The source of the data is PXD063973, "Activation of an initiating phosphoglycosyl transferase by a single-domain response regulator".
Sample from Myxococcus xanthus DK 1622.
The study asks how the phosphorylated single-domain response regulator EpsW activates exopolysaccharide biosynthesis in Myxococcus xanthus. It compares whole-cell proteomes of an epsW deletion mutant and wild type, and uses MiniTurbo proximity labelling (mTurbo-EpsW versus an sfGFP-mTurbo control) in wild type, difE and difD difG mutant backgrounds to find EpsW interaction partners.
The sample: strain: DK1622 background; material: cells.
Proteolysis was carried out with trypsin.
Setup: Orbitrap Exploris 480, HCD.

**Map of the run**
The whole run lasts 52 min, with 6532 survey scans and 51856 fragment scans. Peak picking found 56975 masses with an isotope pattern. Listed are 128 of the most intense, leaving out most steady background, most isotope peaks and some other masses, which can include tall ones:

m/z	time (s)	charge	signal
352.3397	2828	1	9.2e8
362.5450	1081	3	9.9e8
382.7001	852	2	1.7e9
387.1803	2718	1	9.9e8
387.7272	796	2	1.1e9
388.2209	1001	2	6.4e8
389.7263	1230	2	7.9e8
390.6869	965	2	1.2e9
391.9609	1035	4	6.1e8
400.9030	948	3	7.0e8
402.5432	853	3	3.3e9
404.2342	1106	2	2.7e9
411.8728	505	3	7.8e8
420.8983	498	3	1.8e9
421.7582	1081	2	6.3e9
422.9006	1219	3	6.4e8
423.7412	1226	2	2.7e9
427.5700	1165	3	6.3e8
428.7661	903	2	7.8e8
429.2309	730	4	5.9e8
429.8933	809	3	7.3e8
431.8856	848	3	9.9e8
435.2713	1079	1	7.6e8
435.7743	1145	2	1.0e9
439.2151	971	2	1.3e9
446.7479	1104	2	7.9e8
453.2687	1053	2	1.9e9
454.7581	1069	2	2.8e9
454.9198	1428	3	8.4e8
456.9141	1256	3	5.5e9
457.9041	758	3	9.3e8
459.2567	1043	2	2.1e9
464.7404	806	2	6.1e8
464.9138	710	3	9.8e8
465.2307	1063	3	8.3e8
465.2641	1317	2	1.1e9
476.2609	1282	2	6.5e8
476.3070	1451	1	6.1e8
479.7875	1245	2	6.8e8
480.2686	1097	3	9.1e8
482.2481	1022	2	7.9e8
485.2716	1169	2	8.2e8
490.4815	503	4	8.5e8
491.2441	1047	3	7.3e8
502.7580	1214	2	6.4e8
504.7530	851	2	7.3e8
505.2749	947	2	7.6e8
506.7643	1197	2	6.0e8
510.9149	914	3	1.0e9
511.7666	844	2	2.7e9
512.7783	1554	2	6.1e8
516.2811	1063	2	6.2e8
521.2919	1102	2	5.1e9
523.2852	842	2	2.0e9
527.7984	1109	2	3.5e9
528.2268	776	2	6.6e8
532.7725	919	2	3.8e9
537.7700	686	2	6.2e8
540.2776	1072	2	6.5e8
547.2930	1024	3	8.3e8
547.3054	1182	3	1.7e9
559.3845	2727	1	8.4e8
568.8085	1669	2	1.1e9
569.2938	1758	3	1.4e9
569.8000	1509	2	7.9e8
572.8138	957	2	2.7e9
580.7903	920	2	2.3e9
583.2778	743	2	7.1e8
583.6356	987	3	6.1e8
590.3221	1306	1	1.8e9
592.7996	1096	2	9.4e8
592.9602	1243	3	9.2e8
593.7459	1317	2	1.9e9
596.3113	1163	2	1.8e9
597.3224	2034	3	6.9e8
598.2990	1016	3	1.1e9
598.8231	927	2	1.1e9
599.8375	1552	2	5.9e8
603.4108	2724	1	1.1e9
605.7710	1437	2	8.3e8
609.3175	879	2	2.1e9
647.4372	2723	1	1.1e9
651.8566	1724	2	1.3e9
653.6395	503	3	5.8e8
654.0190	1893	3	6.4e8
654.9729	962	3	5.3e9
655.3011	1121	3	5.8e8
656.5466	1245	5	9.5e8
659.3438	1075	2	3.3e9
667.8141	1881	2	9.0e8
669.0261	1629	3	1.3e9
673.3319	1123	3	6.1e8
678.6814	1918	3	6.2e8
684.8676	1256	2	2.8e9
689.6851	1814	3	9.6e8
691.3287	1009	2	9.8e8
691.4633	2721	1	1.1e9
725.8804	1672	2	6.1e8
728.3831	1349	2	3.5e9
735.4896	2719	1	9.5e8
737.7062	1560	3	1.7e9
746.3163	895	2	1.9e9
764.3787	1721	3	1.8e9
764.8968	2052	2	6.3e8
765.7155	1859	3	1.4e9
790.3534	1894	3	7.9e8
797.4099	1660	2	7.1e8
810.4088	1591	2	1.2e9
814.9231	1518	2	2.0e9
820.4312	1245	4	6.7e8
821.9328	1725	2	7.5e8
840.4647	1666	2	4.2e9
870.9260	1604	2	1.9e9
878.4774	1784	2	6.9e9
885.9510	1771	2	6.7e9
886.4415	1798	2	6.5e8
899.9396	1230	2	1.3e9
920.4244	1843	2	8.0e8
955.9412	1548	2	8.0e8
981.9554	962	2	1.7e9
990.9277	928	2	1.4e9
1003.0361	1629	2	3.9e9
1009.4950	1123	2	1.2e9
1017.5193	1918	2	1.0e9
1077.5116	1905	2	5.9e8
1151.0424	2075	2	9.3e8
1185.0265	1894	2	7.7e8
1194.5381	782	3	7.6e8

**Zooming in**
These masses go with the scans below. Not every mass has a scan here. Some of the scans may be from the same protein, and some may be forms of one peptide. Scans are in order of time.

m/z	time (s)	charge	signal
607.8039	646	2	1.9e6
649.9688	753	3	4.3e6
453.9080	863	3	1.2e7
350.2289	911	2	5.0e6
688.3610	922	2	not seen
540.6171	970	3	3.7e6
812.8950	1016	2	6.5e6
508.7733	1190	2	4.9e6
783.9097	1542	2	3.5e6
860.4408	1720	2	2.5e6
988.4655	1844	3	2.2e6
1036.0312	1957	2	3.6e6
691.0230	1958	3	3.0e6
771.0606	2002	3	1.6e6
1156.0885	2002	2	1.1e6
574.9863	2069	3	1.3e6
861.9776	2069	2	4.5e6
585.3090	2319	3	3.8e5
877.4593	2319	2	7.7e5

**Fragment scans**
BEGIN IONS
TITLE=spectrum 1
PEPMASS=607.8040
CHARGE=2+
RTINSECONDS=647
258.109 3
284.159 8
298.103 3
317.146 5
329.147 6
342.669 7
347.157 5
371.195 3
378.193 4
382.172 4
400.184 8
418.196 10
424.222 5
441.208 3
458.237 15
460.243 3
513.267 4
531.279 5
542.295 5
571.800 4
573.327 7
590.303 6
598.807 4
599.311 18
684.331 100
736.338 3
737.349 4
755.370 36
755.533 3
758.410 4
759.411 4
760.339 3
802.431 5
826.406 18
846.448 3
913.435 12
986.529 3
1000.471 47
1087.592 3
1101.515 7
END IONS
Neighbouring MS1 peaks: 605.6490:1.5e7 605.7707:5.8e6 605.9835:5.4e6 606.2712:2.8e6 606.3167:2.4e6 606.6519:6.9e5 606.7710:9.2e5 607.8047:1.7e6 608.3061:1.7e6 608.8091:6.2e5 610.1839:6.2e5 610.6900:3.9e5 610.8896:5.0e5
Annotated peaks: 458.237 is y4+, 684.331 is y6+, 342.669 is y6++, 755.370 is y7+, 378.193 is y7++, 826.406 is y8+, 913.435 is y9+, 1000.471 is y10+, 1101.515 is y11+, 460.243 is b5+, 531.279 is b6+, 441.208 is y4-NH3+, 284.159 is b3-H2O+, 371.195 is b4-H2O+, 513.267 is b6-H2O+, 598.807 is parent-H2O++, 317.146 is internal SSAA, 347.157 is internal TSSA
Plausible peptides:
- ITSSAAPEPDAR | very high

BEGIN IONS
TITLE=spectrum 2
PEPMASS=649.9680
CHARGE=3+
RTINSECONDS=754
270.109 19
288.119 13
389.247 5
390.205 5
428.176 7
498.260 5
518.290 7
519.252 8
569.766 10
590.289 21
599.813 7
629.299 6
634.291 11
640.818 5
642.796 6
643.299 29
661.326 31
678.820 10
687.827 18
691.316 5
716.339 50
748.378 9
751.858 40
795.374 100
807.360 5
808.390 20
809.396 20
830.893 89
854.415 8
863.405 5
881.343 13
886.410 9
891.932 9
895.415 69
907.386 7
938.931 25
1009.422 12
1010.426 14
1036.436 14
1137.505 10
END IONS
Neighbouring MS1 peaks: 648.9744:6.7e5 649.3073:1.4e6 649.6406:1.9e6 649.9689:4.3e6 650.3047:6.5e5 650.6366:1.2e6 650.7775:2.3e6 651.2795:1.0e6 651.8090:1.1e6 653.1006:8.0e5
Annotated peaks: 389.247 is y3+, 518.290 is y4+, 748.378 is y6+, 863.405 is y7+, 687.827 is y11++, 716.339 is y12++, 751.858 is y13++, 795.374 is y14++, 830.893 is y15++, 895.415 is y16++, 938.931 is y17++, 288.119 is b3+, 678.820 is y11-H2O++, 886.410 is y16-H2O++, 270.109 is b3-H2O+, 428.176 is b5-H2O+, 809.396 is b9-H2O+
Plausible peptides:
- ASEASAGPREEDTEELTR | very high

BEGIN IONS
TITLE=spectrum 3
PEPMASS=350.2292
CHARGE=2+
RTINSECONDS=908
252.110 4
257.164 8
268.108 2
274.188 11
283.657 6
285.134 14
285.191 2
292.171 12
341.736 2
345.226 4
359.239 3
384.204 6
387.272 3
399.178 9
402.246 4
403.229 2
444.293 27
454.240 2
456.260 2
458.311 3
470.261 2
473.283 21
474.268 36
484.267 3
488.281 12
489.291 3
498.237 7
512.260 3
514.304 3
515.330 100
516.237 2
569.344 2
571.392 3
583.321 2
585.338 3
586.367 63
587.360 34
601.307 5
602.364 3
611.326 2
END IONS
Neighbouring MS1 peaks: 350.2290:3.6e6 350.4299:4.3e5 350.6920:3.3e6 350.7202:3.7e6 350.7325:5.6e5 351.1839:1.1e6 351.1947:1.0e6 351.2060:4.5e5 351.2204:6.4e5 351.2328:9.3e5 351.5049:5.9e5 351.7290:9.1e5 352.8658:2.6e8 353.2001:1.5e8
Annotated peaks: 274.188 is y2+, 387.272 is y3+, 444.293 is y4+, 515.330 is y5+, 586.367 is y6+, 257.164 is y2-NH3+, 569.344 is y6-NH3+
Plausible peptides:
- LAAGIVR | high

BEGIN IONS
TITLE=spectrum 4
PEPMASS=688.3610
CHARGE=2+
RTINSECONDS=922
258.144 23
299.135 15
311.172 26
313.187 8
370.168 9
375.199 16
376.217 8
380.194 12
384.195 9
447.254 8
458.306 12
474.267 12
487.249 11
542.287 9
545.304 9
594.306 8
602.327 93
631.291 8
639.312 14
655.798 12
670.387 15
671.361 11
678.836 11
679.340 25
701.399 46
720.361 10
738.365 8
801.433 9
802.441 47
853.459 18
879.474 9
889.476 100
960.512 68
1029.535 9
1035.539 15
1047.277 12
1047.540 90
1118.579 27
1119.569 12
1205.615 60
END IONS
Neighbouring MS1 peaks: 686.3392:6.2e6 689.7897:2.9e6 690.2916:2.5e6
Annotated peaks: 375.199 is y3+, 474.267 is y4+, 545.304 is y5+, 602.327 is y6+, 701.399 is y7+, 802.441 is y8+, 889.476 is y9+, 960.512 is y10+, 1047.540 is y11+, 1118.579 is y12+, 1205.615 is y13+, 258.144 is b3+, 487.249 is b6+, 1029.535 is y11-H2O+, 594.306 is y13-H2O++, 311.172 is b4-H2O+
Plausible peptides:
- AVSASASTVGAVEAR | very high

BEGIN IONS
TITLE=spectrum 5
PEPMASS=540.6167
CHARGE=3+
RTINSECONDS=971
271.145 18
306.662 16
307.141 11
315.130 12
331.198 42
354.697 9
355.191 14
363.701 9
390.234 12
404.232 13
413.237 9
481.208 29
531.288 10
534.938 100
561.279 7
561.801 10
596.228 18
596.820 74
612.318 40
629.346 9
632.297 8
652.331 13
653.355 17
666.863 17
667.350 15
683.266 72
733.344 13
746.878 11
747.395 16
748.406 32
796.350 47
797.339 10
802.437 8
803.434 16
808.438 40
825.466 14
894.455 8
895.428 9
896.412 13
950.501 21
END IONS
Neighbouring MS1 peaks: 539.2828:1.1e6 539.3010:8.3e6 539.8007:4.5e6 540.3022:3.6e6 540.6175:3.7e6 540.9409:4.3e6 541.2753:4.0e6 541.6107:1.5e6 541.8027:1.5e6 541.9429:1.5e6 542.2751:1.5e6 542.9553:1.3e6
Annotated peaks: 596.820 is y11++, 653.355 is y12++, 315.130 is b4+, 534.938 is parent-NH3+++
Plausible peptides:
- GGEALPDTDARPPPVK | low

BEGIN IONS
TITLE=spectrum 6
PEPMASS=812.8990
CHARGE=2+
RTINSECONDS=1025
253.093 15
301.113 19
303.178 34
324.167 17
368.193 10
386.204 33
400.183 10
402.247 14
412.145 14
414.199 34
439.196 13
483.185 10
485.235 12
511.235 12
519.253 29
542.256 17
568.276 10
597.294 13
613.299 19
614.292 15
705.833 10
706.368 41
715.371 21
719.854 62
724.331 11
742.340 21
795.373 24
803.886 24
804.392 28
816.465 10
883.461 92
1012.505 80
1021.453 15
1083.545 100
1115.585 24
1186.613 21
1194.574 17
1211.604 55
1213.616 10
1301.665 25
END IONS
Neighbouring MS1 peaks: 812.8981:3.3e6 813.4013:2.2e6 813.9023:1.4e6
Annotated peaks: 303.178 is y2+, 519.253 is y4+, 715.371 is y6+, 883.461 is y8+, 1012.505 is y9+, 1083.545 is y10+, 1211.604 is y11+, 301.113 is b4+, 414.199 is b5+, 542.256 is b6+, 613.299 is b7+, 742.340 is b8+, 1194.574 is y11-NH3+, 597.294 is y11-H2O++, 724.331 is b8-H2O+, 795.373 is b9-H2O+, 386.204 is a5+, 803.886 is parent-H2O++, 804.392 is parent-NH3++, 400.183 is internal QAEA
Plausible peptides:
- GADGLQAEAPPVSEQR | very high

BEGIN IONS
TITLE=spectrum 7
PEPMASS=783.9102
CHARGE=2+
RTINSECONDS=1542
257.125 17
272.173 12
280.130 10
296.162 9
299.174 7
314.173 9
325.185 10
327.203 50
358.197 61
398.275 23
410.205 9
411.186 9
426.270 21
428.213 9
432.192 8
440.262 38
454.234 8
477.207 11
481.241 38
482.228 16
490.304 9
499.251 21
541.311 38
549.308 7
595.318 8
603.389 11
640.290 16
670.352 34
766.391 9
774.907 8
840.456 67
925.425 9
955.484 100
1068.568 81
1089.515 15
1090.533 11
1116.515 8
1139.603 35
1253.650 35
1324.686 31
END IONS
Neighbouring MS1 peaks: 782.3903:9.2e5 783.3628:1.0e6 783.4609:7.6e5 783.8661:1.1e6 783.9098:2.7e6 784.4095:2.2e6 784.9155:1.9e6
Annotated peaks: 272.173 is y2+, 440.262 is y4+, 541.311 is y5+, 670.352 is y6+, 840.456 is y8+, 955.484 is y9+, 1068.568 is y10+, 1139.603 is y11+, 1253.650 is y12+, 1324.686 is y13+, 314.173 is b3+, 428.213 is b4+, 499.251 is b5+, 296.162 is b3-H2O+, 410.205 is b4-H2O+, 411.186 is b4-NH3+, 481.241 is b5-H2O+, 482.228 is b5-NH3+, 774.907 is parent-H2O++, 257.125 is internal ANA, 299.174 is internal IAN
Plausible peptides:
- EIANALDGLETPAPR | very high

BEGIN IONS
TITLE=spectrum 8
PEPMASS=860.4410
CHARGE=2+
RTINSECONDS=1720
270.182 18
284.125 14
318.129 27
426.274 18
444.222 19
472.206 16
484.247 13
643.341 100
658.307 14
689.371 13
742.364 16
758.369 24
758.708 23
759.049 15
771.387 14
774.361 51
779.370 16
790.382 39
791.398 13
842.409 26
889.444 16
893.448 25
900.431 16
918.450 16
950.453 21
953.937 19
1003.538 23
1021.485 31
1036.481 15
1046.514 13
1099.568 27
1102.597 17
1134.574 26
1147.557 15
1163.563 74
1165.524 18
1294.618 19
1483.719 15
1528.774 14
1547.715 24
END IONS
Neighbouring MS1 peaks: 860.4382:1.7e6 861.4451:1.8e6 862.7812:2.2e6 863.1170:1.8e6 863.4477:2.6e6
Annotated peaks: 689.371 is y6+, 950.453 is y8+, 1021.485 is y9+, 1134.574 is y10+, 472.206 is b5+
Plausible peptides:
- TPSGELLAC[Carbamidomethyl]TGIALC[Carbamidomethyl]R selected as M+1 | moderate

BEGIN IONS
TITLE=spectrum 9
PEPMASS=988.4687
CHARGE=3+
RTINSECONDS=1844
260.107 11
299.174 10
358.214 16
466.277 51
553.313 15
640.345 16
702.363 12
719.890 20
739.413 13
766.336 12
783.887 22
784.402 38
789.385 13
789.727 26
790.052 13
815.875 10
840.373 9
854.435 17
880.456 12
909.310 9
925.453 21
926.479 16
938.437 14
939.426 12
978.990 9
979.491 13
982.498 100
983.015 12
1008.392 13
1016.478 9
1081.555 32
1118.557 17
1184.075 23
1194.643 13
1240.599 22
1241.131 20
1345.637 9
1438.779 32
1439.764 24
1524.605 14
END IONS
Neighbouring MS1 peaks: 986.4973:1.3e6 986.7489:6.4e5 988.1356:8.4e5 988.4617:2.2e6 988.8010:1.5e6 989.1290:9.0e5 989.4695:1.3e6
Annotated peaks: 466.277 is y4+, 553.313 is y5+, 640.345 is y6+, 739.413 is y7+, 854.435 is y8+, 982.498 is y10+, 1081.555 is y11+, 1194.643 is y12+, 1438.779 is y14+, 719.890 is y14++, 909.310 is b8+, 1008.392 is b9+, 1524.605 is b14+, 358.214 is internal PFL
Plausible peptides:
- FDDADESEVTSEAQPFLVGADVSSPPPR selected as M+1 | high

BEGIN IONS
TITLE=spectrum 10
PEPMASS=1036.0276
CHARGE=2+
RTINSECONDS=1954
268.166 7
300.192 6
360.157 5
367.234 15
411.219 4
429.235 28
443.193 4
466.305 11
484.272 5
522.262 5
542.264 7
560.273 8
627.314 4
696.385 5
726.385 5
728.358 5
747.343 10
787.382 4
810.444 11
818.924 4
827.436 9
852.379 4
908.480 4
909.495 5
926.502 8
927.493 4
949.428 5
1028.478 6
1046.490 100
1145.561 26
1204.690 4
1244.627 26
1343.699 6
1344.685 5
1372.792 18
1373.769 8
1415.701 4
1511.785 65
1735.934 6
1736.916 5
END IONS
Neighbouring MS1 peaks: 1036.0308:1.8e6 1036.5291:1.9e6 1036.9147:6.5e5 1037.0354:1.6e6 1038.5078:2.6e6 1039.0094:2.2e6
Annotated peaks: 522.262 is y4+, 852.379 is y8+, 949.428 is y9+, 1046.490 is y10+, 1145.561 is y11+, 1244.627 is y12+, 1343.699 is y13+, 1511.785 is y15+, 300.192 is b3+, 429.235 is b4+, 560.273 is b5+, 728.358 is b7+, 827.436 is b8+, 926.502 is b9+, 1028.478 is y10-H2O+, 411.219 is b4-H2O+, 542.264 is b5-H2O+, 908.480 is b9-H2O+, 268.166 is internal PAV, 360.157 is internal VEM, 367.234 is internal PAVV, 466.305 is internal PAVVV
Plausible peptides:
- TVVEMPAVVVPPGASDFEAR | very high

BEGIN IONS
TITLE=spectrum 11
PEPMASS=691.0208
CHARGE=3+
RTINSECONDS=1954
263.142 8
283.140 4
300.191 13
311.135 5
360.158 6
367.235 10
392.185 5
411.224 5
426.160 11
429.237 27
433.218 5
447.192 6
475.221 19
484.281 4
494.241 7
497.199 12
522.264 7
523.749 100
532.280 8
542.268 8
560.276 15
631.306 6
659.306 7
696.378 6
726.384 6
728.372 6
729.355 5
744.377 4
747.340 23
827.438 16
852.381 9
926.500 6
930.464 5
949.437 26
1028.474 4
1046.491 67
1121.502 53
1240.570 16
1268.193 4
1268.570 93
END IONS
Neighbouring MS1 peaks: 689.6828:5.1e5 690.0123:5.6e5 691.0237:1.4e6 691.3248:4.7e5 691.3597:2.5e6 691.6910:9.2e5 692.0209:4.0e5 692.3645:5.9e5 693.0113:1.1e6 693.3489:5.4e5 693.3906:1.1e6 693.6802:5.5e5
The same neutral mass as scan 10, at another charge and at about the same time. Shared peaks include that scan's b5+, b7+, b8+, b9+, y4+, y8+, y9+ and y10+.
Annotated peaks: 522.264 is y4+, 852.381 is y8+, 949.437 is y9+, 475.221 is y9++, 1046.491 is y10+, 523.749 is y10++, 300.191 is b3+, 429.237 is b4+, 560.276 is b5+, 728.372 is b7+, 827.438 is b8+, 926.500 is b9+, 1028.474 is y10-H2O+, 411.224 is b4-H2O+, 542.268 is b5-H2O+, 532.280 is a5+, 360.158 is internal VEM, 367.235 is internal PAVV
Plausible peptides:
- TVVEMPAVVVPPGASDFEAR | very high

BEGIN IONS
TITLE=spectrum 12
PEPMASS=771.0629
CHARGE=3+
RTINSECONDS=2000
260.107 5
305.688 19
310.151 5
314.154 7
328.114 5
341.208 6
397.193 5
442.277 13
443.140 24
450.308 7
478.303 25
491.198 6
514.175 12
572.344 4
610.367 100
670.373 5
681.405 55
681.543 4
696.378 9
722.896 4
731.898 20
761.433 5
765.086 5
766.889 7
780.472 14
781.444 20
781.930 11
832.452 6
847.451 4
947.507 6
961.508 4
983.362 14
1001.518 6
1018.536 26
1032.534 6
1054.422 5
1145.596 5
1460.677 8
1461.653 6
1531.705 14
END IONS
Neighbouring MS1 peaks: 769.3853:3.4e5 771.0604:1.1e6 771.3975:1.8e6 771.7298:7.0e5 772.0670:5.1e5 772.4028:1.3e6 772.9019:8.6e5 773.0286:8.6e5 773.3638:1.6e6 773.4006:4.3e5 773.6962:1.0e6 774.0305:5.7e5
Annotated peaks: 442.277 is y4+, 610.367 is y6+, 305.688 is y6++, 681.405 is y7+, 341.208 is y7++, 780.472 is y8+, 478.303 is b5+, 761.433 is b7+, 947.507 is b9+, 1018.536 is b10+, 1460.677 is b14+, 1531.705 is b15+, 450.308 is a5+, 328.114 is internal PDD, 443.140 is internal PDDD, 514.175 is internal PDDDA
Plausible peptides:
- APLPVPWADAPDDDAVAPAPVAR | high

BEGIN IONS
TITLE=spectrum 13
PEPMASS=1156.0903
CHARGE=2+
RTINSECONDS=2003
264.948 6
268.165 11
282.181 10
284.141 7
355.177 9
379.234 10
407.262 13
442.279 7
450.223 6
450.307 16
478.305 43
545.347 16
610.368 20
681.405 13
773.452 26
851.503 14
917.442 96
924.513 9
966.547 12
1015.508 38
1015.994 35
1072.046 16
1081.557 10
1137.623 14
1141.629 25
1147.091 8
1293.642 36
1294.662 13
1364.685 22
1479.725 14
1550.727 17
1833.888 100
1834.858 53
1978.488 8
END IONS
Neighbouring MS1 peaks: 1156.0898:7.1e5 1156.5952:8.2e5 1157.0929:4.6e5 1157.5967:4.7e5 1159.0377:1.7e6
Same neutral mass as scan 12, in a different charge state and at about the same time. Shared peaks include scan 12's b5+, y4+, y6+ and y7+.
Annotated peaks: 442.279 is y4+, 610.368 is y6+, 681.405 is y7+, 851.503 is y9+, 966.547 is y10+, 1081.557 is y11+, 1293.642 is y13+, 1364.685 is y14+, 1479.725 is y15+, 1550.727 is y16+, 1833.888 is y18+, 917.442 is y18++, 1015.508 is y20++, 1072.046 is y21++, 282.181 is b3+, 379.234 is b4+, 478.305 is b5+, 450.307 is a5+, 1147.091 is parent-H2O++, 268.165 is internal VAP, 284.141 is internal PW, 355.177 is internal PWA
Plausible peptides:
- APLPVPWADAPDDDAVAPAPVAR | very high

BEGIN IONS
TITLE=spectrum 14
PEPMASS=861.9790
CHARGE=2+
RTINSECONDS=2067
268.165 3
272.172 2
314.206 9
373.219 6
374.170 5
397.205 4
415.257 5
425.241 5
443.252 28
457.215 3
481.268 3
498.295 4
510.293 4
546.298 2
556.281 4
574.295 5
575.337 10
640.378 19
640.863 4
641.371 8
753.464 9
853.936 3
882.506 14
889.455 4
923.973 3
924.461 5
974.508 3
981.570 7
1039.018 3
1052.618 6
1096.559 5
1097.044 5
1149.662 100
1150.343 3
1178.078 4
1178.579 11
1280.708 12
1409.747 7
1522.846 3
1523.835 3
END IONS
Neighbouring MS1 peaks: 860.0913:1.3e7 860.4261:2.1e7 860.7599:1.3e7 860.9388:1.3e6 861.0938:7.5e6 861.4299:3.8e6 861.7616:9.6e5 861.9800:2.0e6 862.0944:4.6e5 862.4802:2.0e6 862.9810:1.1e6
Annotated peaks: 272.172 is y2+, 373.219 is y3+, 640.378 is y6+, 753.464 is y7+, 882.506 is y8+, 981.570 is y9+, 1052.618 is y10+, 1149.662 is y11+, 575.337 is y11++, 1280.708 is y12+, 640.863 is y12++, 1409.747 is y13+, 1522.846 is y14+, 314.206 is b3+, 443.252 is b4+, 574.295 is b5+, 425.241 is b4-H2O+, 556.281 is b5-H2O+, 415.257 is a4+, 546.298 is a5+, 268.165 is internal PAV, 510.293 is internal PAVEL
Plausible peptides:
- TVLEMPAVELPAVTPR | very high

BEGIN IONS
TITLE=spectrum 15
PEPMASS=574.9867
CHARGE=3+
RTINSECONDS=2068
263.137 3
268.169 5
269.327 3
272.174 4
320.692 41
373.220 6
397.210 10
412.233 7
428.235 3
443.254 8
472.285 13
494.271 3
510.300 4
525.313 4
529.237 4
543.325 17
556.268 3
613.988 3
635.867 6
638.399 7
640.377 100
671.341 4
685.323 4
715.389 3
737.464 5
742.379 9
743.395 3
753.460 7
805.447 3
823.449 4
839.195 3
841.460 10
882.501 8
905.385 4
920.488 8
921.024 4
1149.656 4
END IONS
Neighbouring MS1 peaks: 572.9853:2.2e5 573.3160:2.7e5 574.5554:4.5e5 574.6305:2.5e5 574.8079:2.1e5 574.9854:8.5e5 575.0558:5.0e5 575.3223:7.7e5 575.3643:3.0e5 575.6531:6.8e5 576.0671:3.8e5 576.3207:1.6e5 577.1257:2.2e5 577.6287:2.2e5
Same neutral mass as scan 14, at another charge and at about the same time. The peaks in common include that scan's b4+, y2+, y3+, y6+, y7+, y8+ and y11+.
Annotated peaks: 272.174 is y2+, 373.220 is y3+, 472.285 is y4+, 543.325 is y5+, 640.377 is y6+, 320.692 is y6++, 753.460 is y7+, 882.501 is y8+, 1149.656 is y11+, 443.254 is b4+, 671.341 is b6+, 742.379 is b7+, 841.460 is b8+, 525.313 is y5-H2O+, 823.449 is b8-H2O+, 397.210 is internal PAVE
Plausible peptides:
- TVLEMPAVELPAVTPR | very high

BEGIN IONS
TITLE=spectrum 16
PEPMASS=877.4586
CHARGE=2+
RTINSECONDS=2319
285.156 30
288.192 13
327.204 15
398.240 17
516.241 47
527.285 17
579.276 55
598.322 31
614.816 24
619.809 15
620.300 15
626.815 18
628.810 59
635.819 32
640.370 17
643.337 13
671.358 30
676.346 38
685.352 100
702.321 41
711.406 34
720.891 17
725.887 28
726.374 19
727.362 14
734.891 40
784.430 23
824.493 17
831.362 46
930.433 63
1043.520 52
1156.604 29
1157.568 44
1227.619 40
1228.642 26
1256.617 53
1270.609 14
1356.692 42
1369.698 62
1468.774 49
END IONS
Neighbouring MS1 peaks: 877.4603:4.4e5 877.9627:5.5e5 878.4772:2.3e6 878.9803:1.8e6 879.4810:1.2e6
Annotated peaks: 516.241 is y4+, 702.321 is y5+, 831.362 is y6+, 930.433 is y7+, 1043.520 is y8+, 1156.604 is y9+, 1356.692 is y11+, 285.156 is b4+, 398.240 is b5+, 527.285 is b6+, 598.322 is b7+, 711.406 is b8+, 824.493 is b9+, 726.374 is y12-H2O++, 327.204 is internal AAAL
Plausible peptides:
- AAAALEALLVEWPEDR | very high

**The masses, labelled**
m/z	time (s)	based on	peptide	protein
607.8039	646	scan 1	ITSSAAPEPDAR	Tetratricopeptide repeat protein (Q1DCE3)
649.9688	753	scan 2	ASEASAGPREEDTEELTR	Tetratricopeptide repeat protein (Q1DCE3)
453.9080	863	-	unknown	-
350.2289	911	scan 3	LAAGIVR	Tetratricopeptide repeat protein (Q1DCE3)
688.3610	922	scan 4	AVSASASTVGAVEAR	Tetratricopeptide repeat protein (Q1DCE3)
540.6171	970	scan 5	GGEALPDTDARPPPVK (uncertain)	Tetratricopeptide repeat protein (Q1DCE3), if the peptide is right
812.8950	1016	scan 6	GADGLQAEAPPVSEQR	Tetratricopeptide repeat protein (Q1DCE3)
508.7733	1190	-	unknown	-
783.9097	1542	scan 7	EIANALDGLETPAPR	Tetratricopeptide repeat protein (Q1DCE3)
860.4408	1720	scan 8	TPSGELLAC[Carbamidomethyl]TGIALC[Carbamidomethyl]R selected as M+1 (uncertain)	Tetratricopeptide repeat protein (Q1DCE3), if the peptide is right
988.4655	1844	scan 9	FDDADESEVTSEAQPFLVGADVSSPPPR selected as M+1	Tetratricopeptide repeat protein (Q1DCE3)
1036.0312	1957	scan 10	TVVEMPAVVVPPGASDFEAR	Tetratricopeptide repeat protein (Q1DCE3)
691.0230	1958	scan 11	TVVEMPAVVVPPGASDFEAR	Tetratricopeptide repeat protein (Q1DCE3)
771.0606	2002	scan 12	APLPVPWADAPDDDAVAPAPVAR	Tetratricopeptide repeat protein (Q1DCE3)
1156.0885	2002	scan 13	APLPVPWADAPDDDAVAPAPVAR	Tetratricopeptide repeat protein (Q1DCE3)
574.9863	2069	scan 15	TVLEMPAVELPAVTPR	Tetratricopeptide repeat protein (Q1DCE3)
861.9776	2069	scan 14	TVLEMPAVELPAVTPR	Tetratricopeptide repeat protein (Q1DCE3)
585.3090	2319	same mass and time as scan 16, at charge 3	AAAALEALLVEWPEDR	Tetratricopeptide repeat protein (Q1DCE3)
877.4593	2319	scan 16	AAAALEALLVEWPEDR	Tetratricopeptide repeat protein (Q1DCE3)

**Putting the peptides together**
- Scans 1, 2, 3, 4, 6, 7, 9, 10, 11, 12, 13, 14, 15 and 16: 11 peptides of Tetratricopeptide repeat protein (MXAN_1423, Q1DCE3). These scans cover residues 76-82, 127-142, 215-229, 253-268, 314-329, 339-358, 387-437, 462-473, 502-519 and 1228-1242 of its 1491 residues. Scans 5 and 8 may belong here too.